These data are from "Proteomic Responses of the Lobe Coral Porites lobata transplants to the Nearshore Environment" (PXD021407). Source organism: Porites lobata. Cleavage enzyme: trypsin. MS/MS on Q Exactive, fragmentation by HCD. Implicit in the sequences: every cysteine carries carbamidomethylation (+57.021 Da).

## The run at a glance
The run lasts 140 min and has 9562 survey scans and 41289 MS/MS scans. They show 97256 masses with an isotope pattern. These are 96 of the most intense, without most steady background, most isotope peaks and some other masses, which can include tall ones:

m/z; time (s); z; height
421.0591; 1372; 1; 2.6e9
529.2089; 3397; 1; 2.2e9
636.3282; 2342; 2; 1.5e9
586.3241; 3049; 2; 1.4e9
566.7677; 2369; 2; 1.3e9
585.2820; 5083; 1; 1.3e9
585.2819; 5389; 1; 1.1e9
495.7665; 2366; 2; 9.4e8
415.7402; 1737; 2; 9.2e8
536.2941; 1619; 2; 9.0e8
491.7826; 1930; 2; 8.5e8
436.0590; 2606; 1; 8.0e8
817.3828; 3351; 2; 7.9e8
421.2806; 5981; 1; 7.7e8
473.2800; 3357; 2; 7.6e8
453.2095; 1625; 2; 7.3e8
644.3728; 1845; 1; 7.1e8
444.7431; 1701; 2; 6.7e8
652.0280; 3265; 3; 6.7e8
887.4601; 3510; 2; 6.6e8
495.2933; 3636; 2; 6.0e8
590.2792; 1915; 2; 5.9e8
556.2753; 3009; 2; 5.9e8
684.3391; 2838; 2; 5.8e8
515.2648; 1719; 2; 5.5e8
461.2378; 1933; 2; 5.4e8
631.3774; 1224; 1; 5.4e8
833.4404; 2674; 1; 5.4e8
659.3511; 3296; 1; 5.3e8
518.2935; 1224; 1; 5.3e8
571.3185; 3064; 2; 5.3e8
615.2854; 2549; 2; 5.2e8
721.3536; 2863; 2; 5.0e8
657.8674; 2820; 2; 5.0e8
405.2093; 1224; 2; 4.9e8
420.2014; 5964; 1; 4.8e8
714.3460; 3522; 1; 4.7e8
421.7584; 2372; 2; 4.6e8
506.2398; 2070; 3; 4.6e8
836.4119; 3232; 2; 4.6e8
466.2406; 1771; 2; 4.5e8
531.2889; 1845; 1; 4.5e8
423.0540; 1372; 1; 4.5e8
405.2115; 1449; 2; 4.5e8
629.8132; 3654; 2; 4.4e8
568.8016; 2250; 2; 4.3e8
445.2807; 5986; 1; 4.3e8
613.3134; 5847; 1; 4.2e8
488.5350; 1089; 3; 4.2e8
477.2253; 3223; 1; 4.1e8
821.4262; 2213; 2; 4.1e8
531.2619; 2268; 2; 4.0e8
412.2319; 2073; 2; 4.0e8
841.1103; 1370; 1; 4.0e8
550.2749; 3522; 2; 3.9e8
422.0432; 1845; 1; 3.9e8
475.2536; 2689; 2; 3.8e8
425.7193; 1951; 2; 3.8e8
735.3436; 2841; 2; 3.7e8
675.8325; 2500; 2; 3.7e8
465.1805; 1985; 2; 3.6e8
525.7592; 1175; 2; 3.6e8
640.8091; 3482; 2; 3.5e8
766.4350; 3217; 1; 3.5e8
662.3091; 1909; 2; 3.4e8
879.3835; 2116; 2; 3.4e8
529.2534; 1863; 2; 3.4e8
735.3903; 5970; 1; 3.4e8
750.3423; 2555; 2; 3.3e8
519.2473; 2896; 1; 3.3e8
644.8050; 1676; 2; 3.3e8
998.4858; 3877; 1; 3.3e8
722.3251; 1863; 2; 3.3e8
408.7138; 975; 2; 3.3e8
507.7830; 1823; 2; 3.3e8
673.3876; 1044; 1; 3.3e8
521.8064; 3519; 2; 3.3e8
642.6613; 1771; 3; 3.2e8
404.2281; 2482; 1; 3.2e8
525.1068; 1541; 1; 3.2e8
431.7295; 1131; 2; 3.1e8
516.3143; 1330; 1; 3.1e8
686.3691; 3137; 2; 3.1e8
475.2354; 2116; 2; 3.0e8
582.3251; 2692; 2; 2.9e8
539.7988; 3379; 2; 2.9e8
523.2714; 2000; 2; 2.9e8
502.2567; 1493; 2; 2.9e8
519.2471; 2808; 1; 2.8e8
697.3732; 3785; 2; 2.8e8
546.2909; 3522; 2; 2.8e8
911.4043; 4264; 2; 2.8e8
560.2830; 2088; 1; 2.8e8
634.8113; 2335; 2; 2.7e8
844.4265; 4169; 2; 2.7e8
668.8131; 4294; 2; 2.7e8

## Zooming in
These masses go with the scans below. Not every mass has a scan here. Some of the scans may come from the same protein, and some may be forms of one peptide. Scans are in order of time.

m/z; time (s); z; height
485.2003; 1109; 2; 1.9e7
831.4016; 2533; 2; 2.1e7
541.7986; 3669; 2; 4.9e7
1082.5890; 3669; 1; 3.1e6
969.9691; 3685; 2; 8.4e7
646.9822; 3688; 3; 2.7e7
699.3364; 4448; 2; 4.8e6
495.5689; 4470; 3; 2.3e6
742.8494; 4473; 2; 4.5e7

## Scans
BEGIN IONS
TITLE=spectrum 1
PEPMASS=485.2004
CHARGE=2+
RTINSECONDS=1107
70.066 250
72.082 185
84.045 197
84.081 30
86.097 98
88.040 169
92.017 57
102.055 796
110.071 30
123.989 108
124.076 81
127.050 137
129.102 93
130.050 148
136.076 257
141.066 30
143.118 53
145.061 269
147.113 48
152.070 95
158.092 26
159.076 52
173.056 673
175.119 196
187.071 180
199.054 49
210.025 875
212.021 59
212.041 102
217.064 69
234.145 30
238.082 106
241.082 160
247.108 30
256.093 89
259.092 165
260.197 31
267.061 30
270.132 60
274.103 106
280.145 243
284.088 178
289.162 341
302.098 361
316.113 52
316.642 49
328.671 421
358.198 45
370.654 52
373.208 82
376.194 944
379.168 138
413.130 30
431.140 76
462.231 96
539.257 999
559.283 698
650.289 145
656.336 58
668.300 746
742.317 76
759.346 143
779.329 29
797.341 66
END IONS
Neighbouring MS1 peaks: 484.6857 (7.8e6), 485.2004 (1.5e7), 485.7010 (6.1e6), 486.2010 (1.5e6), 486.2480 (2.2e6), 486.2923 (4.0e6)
Sequence: DGEEYSGGR
P(correct): 99%
From: protein disulfide-isomerase (PLOB_00040313, A0ABN8PCJ7)
Labelled peaks:
mz,ion
84.045,Imm-E-H2O
88.040,a1
102.055,Imm-E
136.076,Imm-Y
145.061,a2
158.092,y1-NH3
159.076,int GE-CO
173.056,b2
175.119,y1
187.071,int GE
241.082,int EE-H2O
259.092,int EE
270.132,y5++
274.103,a3
284.088,b3-H2O
289.162,y3
302.098,b3
316.113,int GEE
376.194,y4
413.130,b4-H2O
431.140,b4
539.257,y5
650.289,y6-H2O
668.300,y6
779.329,y7-H2O
797.341,y7

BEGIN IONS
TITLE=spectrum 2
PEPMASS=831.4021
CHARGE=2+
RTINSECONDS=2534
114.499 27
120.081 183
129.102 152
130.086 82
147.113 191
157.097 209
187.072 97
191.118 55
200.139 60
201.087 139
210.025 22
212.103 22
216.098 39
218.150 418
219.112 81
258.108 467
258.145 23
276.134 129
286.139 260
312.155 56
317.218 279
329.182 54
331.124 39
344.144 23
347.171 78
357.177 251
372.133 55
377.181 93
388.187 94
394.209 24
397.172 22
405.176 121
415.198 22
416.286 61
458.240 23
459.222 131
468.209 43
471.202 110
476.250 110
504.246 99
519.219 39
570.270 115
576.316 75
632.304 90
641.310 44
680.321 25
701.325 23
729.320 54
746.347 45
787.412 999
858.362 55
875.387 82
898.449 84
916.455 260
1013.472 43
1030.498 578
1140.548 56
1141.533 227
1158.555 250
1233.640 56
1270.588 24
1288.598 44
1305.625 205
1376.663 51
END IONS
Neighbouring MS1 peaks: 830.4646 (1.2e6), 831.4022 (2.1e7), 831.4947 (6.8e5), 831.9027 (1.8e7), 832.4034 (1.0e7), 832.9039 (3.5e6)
Sequence: VGEAFQNEPNCVVAK
P(correct): 99%
From: protein disulfide-isomerase (PLOB_00040313, A0ABN8PCJ7)
Labelled peaks:
mz,ion
120.081,Imm-F
129.102,a2
130.086,y1-NH3
147.113,y1
157.097,b2
187.072,int GE
191.118,int AF-CO
200.139,y2-H2O
201.087,int EA
212.103,int PN
218.150,y2
219.112,int AF
258.108,int GEA
258.145,a3
276.134,int FQ
286.139,b3
317.218,y3
329.182,a4
347.171,int AFQ
357.177,b4
372.133,int PNC
394.209,y7++
405.176,int GEAF
416.286,y4
471.202,int PNCV
476.250,a5
504.246,b5
519.219,int FQNE
570.270,int PNCVV
576.316,y5
632.304,b6
641.310,int PNCVVA
680.321,y12-NH3++
729.320,b7-NH3
746.347,b7
787.412,y7
858.362,b8-NH3
875.387,b8
898.449,y8-H2O
916.455,y8
1013.472,y9-NH3
1030.498,y9
1140.548,y10-H2O
1141.533,y10-NH3
1158.555,y10
1288.598,y11-NH3
1305.625,y11
1376.663,y12

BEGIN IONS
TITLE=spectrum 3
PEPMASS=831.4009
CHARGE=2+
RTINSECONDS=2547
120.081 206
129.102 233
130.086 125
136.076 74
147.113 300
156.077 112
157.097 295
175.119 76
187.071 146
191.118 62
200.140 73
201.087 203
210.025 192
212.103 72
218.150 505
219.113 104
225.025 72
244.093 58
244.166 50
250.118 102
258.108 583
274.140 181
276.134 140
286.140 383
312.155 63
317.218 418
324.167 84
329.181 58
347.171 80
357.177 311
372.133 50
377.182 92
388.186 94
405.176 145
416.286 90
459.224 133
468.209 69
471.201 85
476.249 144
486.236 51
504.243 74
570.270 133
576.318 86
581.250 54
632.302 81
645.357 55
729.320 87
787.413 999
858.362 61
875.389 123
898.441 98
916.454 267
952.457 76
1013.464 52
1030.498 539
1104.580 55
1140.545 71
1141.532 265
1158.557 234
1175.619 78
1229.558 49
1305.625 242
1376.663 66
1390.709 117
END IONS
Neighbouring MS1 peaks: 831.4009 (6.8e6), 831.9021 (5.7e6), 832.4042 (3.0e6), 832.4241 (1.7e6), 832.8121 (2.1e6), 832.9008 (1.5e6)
The same precursor as scan 2 and at about the same time. The peaks in common include scan 2's y4, y5, y7, y8, y9, y10, y11 and y12.
Sequence: VGEAFQNEPNCVVAK
P(correct): 99%
From: protein disulfide-isomerase (PLOB_00040313, A0ABN8PCJ7)
Labelled peaks:
mz,ion
120.081,Imm-F
129.102,a2
130.086,y1-NH3
147.113,y1
157.097,b2
187.071,int GE
191.118,int AF-CO
200.140,y2-H2O
201.087,int EA
212.103,int PN
218.150,y2
219.113,int AF
244.093,int NE
258.108,int GEA
276.134,int FQ
286.140,b3
317.218,y3
329.181,a4
347.171,int AFQ
357.177,b4
372.133,int PNC
405.176,int GEAF
416.286,y4
471.201,int PNCV
476.249,a5
486.236,b5-H2O
504.243,b5
570.270,int PNCVV
576.318,y5
632.302,b6
729.320,b7-NH3
787.413,y7
858.362,b8-NH3
875.389,b8
898.441,y8-H2O
916.454,y8
1013.464,y9-NH3
1030.498,y9
1140.545,y10-H2O
1141.532,y10-NH3
1158.557,y10
1305.625,y11
1376.663,y12

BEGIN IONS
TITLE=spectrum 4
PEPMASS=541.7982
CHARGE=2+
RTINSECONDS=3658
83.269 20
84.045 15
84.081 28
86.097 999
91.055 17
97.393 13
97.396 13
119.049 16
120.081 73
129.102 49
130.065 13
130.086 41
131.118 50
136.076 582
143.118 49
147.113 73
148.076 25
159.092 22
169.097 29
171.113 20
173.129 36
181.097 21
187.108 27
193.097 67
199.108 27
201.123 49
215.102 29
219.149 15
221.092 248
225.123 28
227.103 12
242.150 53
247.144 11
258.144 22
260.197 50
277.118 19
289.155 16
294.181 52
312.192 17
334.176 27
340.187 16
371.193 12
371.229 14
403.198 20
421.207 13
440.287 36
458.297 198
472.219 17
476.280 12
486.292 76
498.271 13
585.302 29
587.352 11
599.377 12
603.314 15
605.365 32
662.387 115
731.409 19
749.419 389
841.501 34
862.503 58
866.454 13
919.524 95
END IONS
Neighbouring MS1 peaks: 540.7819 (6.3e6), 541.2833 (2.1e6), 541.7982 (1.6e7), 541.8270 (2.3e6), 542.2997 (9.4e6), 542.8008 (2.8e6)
Sequence: YGISGFPTIK
P(correct): 99%
From: protein disulfide-isomerase (PLOB_00040313, A0ABN8PCJ7)
Labelled peaks:
mz,ion
84.081,Imm-K-NH3
86.097,Imm-L/I
120.081,Imm-F
129.102,y1-H2O
130.086,y1-NH3
136.076,Imm-Y
143.118,int GI-CO
147.113,y1
171.113,int GI
173.129,int IS-CO
181.097,int PT-H2O
193.097,a2
199.108,int PT
201.123,int IS
221.092,b2
258.144,int GIS
260.197,y2
294.181,y5-H2O++
312.192,int PTI
334.176,b3
403.198,b4-H2O
421.207,b4
440.287,y4-H2O
458.297,y4
587.352,y5-H2O
605.365,y5
662.387,y6
731.409,y7-H2O
749.419,y7
862.503,y8
919.524,y9
Further peaks fit a co-eluting peptide: LQELIPELK, charge 2, m/z 541.83; its peaks: b2 242.150, b3 371.193, y4 486.292, y5 599.377, y7 841.501

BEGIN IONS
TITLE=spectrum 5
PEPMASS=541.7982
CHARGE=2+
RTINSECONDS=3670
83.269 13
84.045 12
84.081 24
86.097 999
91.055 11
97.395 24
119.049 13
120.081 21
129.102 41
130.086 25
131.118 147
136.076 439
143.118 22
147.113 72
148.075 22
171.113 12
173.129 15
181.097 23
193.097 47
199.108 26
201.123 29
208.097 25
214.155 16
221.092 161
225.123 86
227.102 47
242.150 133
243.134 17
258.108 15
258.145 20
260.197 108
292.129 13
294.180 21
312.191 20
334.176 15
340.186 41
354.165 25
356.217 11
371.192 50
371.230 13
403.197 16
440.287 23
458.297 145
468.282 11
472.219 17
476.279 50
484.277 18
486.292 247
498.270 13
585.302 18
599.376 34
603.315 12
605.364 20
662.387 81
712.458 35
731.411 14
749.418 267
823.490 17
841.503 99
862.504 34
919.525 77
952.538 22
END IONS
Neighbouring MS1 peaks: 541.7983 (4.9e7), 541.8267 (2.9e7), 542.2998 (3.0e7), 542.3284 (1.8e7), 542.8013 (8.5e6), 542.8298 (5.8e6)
Same precursor as scan 4 and at about the same time. Shared peaks include scan 4's y1, y2, y4, y5, y6, y7, y8 and y9.
Sequence: YGISGFPTIK
P(correct): 99%
From: protein disulfide-isomerase (PLOB_00040313, A0ABN8PCJ7)
Labelled peaks:
mz,ion
84.081,Imm-K-NH3
86.097,Imm-L/I
120.081,Imm-F
129.102,y1-H2O
130.086,y1-NH3
136.076,Imm-Y
143.118,int GI-CO
147.113,y1
171.113,int GI
173.129,int IS-CO
181.097,int PT-H2O
193.097,a2
199.108,int PT
201.123,int IS
221.092,b2
258.145,int GIS
260.197,y2
292.129,int SGF
294.180,y5-H2O++
312.191,int PTI
334.176,b3
403.197,b4-H2O
440.287,y4-H2O
458.297,y4
605.364,y5
662.387,y6
731.411,y7-H2O
749.418,y7
862.504,y8
919.525,y9
Further peaks fit a co-eluting peptide: LQELIPELK, charge 2, m/z 541.83; its peaks: b2 242.150, b3 371.192, b4 484.277, y4 486.292, y5 599.376, y6 712.458, y7 841.503

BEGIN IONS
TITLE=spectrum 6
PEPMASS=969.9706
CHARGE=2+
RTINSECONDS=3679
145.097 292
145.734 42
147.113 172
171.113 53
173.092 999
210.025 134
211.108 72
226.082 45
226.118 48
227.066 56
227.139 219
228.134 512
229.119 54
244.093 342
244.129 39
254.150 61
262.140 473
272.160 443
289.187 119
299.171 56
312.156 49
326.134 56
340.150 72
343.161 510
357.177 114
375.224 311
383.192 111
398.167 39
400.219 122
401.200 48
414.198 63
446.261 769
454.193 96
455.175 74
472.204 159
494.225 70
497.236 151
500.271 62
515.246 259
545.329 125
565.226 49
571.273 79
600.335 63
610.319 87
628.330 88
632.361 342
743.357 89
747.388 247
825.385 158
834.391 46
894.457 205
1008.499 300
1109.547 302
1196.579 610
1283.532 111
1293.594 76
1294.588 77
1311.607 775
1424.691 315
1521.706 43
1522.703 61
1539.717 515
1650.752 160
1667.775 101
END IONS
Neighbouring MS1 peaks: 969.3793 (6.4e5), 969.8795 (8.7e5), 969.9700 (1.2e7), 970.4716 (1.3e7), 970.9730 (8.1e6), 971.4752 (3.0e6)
Sequence: TAVQDLDSTNFDSVALDK
P(correct): 99%
From: protein disulfide-isomerase (PLOB_00040313, A0ABN8PCJ7)
Labelled peaks:
mz,ion
145.097,a2
147.113,y1
171.113,int AV
173.092,b2
228.134,int VQ
229.119,int DL
244.093,int QD
244.129,y2-H2O
254.150,b3-H2O
262.140,y2
272.160,b3
299.171,int AVQ
343.161,int VQD
357.177,int QDL
375.224,y3
383.192,b4-NH3
400.219,b4
414.198,int AVQD
446.261,y4
472.204,int QDLD
497.236,b5-H2O
515.246,b5
545.329,y5
600.335,a6
610.319,b6-H2O
628.330,b6
632.361,y6
743.357,b7
747.388,y7
825.385,y15-H2O++
834.391,y15++
894.457,y8
1008.499,y9
1109.547,y10
1196.579,y11
1293.594,y12-H2O
1294.588,y12-NH3
1311.607,y12
1424.691,y13
1521.706,y14-H2O
1522.703,y14-NH3
1539.717,y14
1650.752,y15-NH3
1667.775,y15

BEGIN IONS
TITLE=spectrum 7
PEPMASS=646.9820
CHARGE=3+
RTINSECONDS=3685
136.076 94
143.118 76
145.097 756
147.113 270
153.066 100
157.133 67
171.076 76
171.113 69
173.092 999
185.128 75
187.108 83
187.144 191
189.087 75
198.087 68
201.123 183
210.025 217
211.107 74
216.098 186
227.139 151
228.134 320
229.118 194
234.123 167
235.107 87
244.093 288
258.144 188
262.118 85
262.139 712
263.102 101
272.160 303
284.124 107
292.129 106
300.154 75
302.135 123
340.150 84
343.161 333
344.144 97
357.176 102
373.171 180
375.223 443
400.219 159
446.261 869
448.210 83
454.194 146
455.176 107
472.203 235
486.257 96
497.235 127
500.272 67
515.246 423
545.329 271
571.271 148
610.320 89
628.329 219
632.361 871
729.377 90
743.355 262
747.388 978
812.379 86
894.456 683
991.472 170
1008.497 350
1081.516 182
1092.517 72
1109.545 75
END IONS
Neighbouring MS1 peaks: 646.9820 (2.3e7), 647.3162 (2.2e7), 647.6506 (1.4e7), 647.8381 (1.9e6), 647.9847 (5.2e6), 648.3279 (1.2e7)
The same neutral mass as scan 6, at another charge and at about the same time. Shared peaks include scan 6's y3, y4, y5, y6, y7, y8, y9 and y10.
Sequence: TAVQDLDSTNFDSVALDK
P(correct): 99%
From: protein disulfide-isomerase (PLOB_00040313, A0ABN8PCJ7)
Labelled peaks:
mz,ion
143.118,int AV-CO
145.097,a2
147.113,y1
157.133,int AL-CO
171.076,int ST-H2O
171.113,int AV
173.092,b2
185.128,int AL
187.108,int SV
189.087,int ST
198.087,int TN-H2O
201.123,int DL-CO
216.098,int TN
228.134,int VQ
229.118,int DL
234.123,int NF-CO
235.107,int FD-CO
244.093,int QD
258.144,int SVA
262.118,int NF
262.139,y2
263.102,int FD
272.160,b3
284.124,int DSV-H2O
300.154,int ALD
302.135,int DSV
343.161,int VQD
344.144,int DLD
357.176,int QDL
373.171,int DSVA
375.223,y3
400.219,b4
446.261,y4
472.203,int QDLD
497.235,b5-H2O
515.246,b5
545.329,y5
610.320,b6-H2O
628.329,b6
632.361,y6
729.377,y7-H2O
743.355,b7
747.388,y7
812.379,b8-H2O
894.456,y8
991.472,y9-NH3
1008.497,y9
1092.517,y10-NH3
1109.545,y10

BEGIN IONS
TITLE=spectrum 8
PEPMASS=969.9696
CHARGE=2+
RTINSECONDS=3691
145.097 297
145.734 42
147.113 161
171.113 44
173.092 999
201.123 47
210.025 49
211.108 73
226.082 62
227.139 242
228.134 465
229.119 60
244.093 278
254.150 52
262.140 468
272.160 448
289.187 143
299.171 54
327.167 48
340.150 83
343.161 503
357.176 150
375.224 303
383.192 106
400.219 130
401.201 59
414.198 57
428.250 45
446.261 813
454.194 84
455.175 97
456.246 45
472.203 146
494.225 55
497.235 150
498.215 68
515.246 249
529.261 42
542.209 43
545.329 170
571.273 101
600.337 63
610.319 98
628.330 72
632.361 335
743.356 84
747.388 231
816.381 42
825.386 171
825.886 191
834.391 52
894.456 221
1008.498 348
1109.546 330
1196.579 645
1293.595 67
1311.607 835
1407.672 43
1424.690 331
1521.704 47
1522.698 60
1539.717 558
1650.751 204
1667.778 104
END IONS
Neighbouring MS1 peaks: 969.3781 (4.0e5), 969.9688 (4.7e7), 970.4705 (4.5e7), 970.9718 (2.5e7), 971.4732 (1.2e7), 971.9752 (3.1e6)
Same neutral mass as scan 7, in a different charge state and at about the same time. Shared peaks include scan 7's y3, y4, y5, y6, y7, y8, y9 and y10.
Sequence: TAVQDLDSTNFDSVALDK
P(correct): 99%
From: protein disulfide-isomerase (PLOB_00040313, A0ABN8PCJ7)
Labelled peaks:
mz,ion
145.097,a2
147.113,y1
171.113,int AV
173.092,b2
201.123,int DL-CO
228.134,int VQ
229.119,int DL
244.093,int QD
254.150,b3-H2O
262.140,y2
272.160,b3
299.171,int AVQ
343.161,int VQD
357.176,int QDL
375.224,y3
383.192,b4-NH3
400.219,b4
414.198,int AVQD
428.250,y4-H2O
446.261,y4
456.246,int VQDL
472.203,int QDLD
497.235,b5-H2O
498.215,b5-NH3
515.246,b5
545.329,y5
600.337,a6
610.319,b6-H2O
628.330,b6
632.361,y6
743.356,b7
747.388,y7
825.386,y15-H2O++
825.886,y15-H2O++ M+1
834.391,y15++
894.456,y8
1008.498,y9
1109.546,y10
1196.579,y11
1293.595,y12-H2O
1311.607,y12
1407.672,y13-NH3
1424.690,y13
1521.704,y14-H2O
1522.698,y14-NH3
1539.717,y14
1650.751,y15-NH3
1667.778,y15

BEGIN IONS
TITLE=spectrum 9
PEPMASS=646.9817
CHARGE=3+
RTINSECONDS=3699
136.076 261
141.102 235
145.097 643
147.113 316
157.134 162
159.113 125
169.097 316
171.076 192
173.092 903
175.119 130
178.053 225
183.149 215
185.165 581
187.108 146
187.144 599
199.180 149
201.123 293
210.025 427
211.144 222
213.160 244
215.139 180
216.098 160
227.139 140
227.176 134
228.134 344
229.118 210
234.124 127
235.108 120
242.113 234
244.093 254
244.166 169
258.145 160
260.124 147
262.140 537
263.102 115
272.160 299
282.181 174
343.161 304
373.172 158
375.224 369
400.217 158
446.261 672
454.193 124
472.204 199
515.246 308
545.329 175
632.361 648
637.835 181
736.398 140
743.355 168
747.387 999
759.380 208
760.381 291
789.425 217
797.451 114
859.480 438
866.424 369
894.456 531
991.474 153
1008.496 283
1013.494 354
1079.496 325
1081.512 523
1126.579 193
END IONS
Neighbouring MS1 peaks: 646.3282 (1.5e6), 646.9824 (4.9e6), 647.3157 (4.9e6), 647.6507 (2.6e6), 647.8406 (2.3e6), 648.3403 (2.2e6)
Same precursor as scan 7 and at about the same time. Recurring here: scan 7's y2, y3, y4, y5, y6, y7, y8 and y9.
Sequence: TAVQDLDSTNFDSVALDK
P(correct): 99%
From: protein disulfide-isomerase (PLOB_00040313, A0ABN8PCJ7)
Labelled peaks:
mz,ion
145.097,a2
147.113,y1
173.092,b2
244.166,a3
258.145,int SVA
262.140,y2
272.160,b3
343.161,int VQD
373.172,int DSVA
375.224,y3
400.217,b4
446.261,y4
472.204,int QDLD
515.246,b5
545.329,y5
632.361,y6
743.355,b7
747.387,y7
894.456,y8
991.474,y9-NH3
1008.496,y9

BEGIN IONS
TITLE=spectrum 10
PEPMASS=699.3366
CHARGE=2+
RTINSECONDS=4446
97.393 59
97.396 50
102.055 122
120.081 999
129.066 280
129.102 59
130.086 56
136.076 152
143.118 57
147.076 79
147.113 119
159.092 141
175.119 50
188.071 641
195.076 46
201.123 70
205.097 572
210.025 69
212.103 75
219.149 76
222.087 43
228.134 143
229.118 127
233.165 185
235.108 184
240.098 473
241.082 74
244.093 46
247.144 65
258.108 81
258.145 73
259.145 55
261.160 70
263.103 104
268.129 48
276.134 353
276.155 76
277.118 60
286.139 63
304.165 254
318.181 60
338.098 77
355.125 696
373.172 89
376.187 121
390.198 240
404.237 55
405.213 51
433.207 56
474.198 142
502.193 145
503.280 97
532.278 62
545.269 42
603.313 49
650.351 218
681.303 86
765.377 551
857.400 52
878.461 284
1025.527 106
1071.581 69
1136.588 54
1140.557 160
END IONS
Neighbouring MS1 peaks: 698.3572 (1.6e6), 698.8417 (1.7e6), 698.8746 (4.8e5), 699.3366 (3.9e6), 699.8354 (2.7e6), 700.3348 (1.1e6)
Sequence: EQDFIDFLNEK
P(correct): 99%
From: protein disulfide-isomerase (PLOB_00040313, A0ABN8PCJ7)
Labelled peaks:
mz,ion
102.055,a1
120.081,Imm-F
129.102,y1-H2O
130.086,y1-NH3
147.113,y1
201.123,int ID-CO
228.134,int LN
229.118,int ID
233.165,int FI-CO
235.108,int DF-CO
240.098,b2-H2O
241.082,b2-NH3
244.093,int QD
258.108,b2
258.145,y2-H2O
261.160,int FI
263.103,int DF
276.155,y2
355.125,b3-H2O
373.172,y3-NH3
376.187,int DFI
390.198,y3
502.193,b4-H2O
503.280,y4
650.351,y5
765.377,y6
878.461,y7
1025.527,y8
1140.557,y9

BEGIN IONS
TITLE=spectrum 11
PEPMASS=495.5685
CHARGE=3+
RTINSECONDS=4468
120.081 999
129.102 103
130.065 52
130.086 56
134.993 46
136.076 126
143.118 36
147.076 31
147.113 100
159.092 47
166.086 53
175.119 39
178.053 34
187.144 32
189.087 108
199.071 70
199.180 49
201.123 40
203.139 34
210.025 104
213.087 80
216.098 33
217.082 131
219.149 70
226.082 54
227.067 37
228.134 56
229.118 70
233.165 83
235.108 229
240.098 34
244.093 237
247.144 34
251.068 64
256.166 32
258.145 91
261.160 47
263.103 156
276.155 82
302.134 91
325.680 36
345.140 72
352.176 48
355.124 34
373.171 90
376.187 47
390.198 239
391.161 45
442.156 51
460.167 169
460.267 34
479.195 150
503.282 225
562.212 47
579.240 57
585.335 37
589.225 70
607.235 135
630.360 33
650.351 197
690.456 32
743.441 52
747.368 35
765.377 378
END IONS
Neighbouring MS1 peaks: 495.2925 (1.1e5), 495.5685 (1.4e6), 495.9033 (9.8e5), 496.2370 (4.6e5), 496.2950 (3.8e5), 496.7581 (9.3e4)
Against scan 10, this peptide measures about 87.03 Da heavier. Recurring here: that scan's y1, y2, y3, y4, y5 and y6. Moved by the same mass: scan 10's b2 to 345.140 (b3 here).
Sequence: SEQDFIDFLNEK
P(correct): 99%
From: protein disulfide-isomerase (PLOB_00040313, A0ABN8PCJ7)
Labelled peaks:
mz,ion
120.081,Imm-F
129.102,y1-H2O
130.086,y1-NH3
147.113,y1
189.087,a2
199.071,b2-H2O
201.123,int ID-CO
216.098,int QD-CO
217.082,b2
228.134,int LN
229.118,int ID
233.165,int FI-CO
235.108,int DF-CO
244.093,int QD
258.145,y2-H2O
261.160,int FI
263.103,int DF
276.155,y2
325.680,y5++
345.140,b3
373.171,y3-NH3
376.187,int DFI
390.198,y3
391.161,int QDF
442.156,b4-H2O
460.167,b4
503.282,y4
579.240,a5
589.225,b5-H2O
607.235,b5
650.351,y5
747.368,y6-H2O
765.377,y6

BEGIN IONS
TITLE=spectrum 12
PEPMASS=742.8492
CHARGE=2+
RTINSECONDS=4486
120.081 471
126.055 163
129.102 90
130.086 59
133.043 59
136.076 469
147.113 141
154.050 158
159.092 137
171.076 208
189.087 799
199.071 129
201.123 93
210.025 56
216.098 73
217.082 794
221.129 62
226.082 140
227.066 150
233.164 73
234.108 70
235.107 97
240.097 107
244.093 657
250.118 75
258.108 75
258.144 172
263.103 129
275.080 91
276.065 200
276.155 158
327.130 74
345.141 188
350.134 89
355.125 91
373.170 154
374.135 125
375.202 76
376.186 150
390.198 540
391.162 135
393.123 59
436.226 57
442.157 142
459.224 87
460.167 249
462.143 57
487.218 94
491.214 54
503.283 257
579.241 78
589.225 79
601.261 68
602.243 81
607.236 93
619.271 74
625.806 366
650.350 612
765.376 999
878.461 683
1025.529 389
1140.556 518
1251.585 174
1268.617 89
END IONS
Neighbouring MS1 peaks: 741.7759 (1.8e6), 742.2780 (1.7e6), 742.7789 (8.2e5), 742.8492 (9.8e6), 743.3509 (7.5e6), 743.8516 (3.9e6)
Same neutral mass as scan 11, in a different charge state and at about the same time. Recurring here: scan 11's b4, b5, y1, y2, y3, y4, y5 and y6.
Sequence: SEQDFIDFLNEK
P(correct): 99%
From: protein disulfide-isomerase (PLOB_00040313, A0ABN8PCJ7)
Labelled peaks:
mz,ion
120.081,Imm-F
129.102,y1-H2O
130.086,y1-NH3
147.113,y1
189.087,a2
199.071,b2-H2O
216.098,int QD-CO
217.082,b2
235.107,int DF-CO
240.097,int EQ-H2O
244.093,int QD
258.108,int EQ
258.144,y2-H2O
263.103,int DF
276.155,y2
327.130,b3-H2O
345.141,b3
373.170,y3-NH3
375.202,int FLN
376.186,int DFI
390.198,y3
391.162,int QDF
442.157,b4-H2O
460.167,b4
491.214,int DFID
503.283,y4
579.241,a5
589.225,b5-H2O
607.236,b5
625.806,y10-H2O++
650.350,y5
765.376,y6
878.461,y7
1025.529,y8
1140.556,y9
1251.585,y10-NH3
1268.617,y10

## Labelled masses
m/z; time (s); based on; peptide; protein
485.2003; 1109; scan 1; DGEEYSGGR; protein disulfide-isomerase (A0ABN8PCJ7)
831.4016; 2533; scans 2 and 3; VGEAFQNEPNCVVAK; protein disulfide-isomerase (A0ABN8PCJ7)
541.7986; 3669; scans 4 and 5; YGISGFPTIK; protein disulfide-isomerase (A0ABN8PCJ7)
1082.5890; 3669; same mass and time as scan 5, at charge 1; YGISGFPTIK; protein disulfide-isomerase (A0ABN8PCJ7)
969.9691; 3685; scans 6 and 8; TAVQDLDSTNFDSVALDK; protein disulfide-isomerase (A0ABN8PCJ7)
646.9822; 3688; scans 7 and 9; TAVQDLDSTNFDSVALDK; protein disulfide-isomerase (A0ABN8PCJ7)
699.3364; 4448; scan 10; EQDFIDFLNEK; protein disulfide-isomerase (A0ABN8PCJ7)
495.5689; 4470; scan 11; SEQDFIDFLNEK; protein disulfide-isomerase (A0ABN8PCJ7)
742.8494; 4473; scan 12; SEQDFIDFLNEK; protein disulfide-isomerase (A0ABN8PCJ7)

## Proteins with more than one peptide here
- Scans 1, 2, 3, 4, 5, 6, 7, 8, 9, 10, 11 and 12: 6 peptides of protein disulfide-isomerase (PLOB_00040313, A0ABN8PCJ7). These scans cover residues 139-156, 182-196, 209-218 and 226-246 of its 361 residues.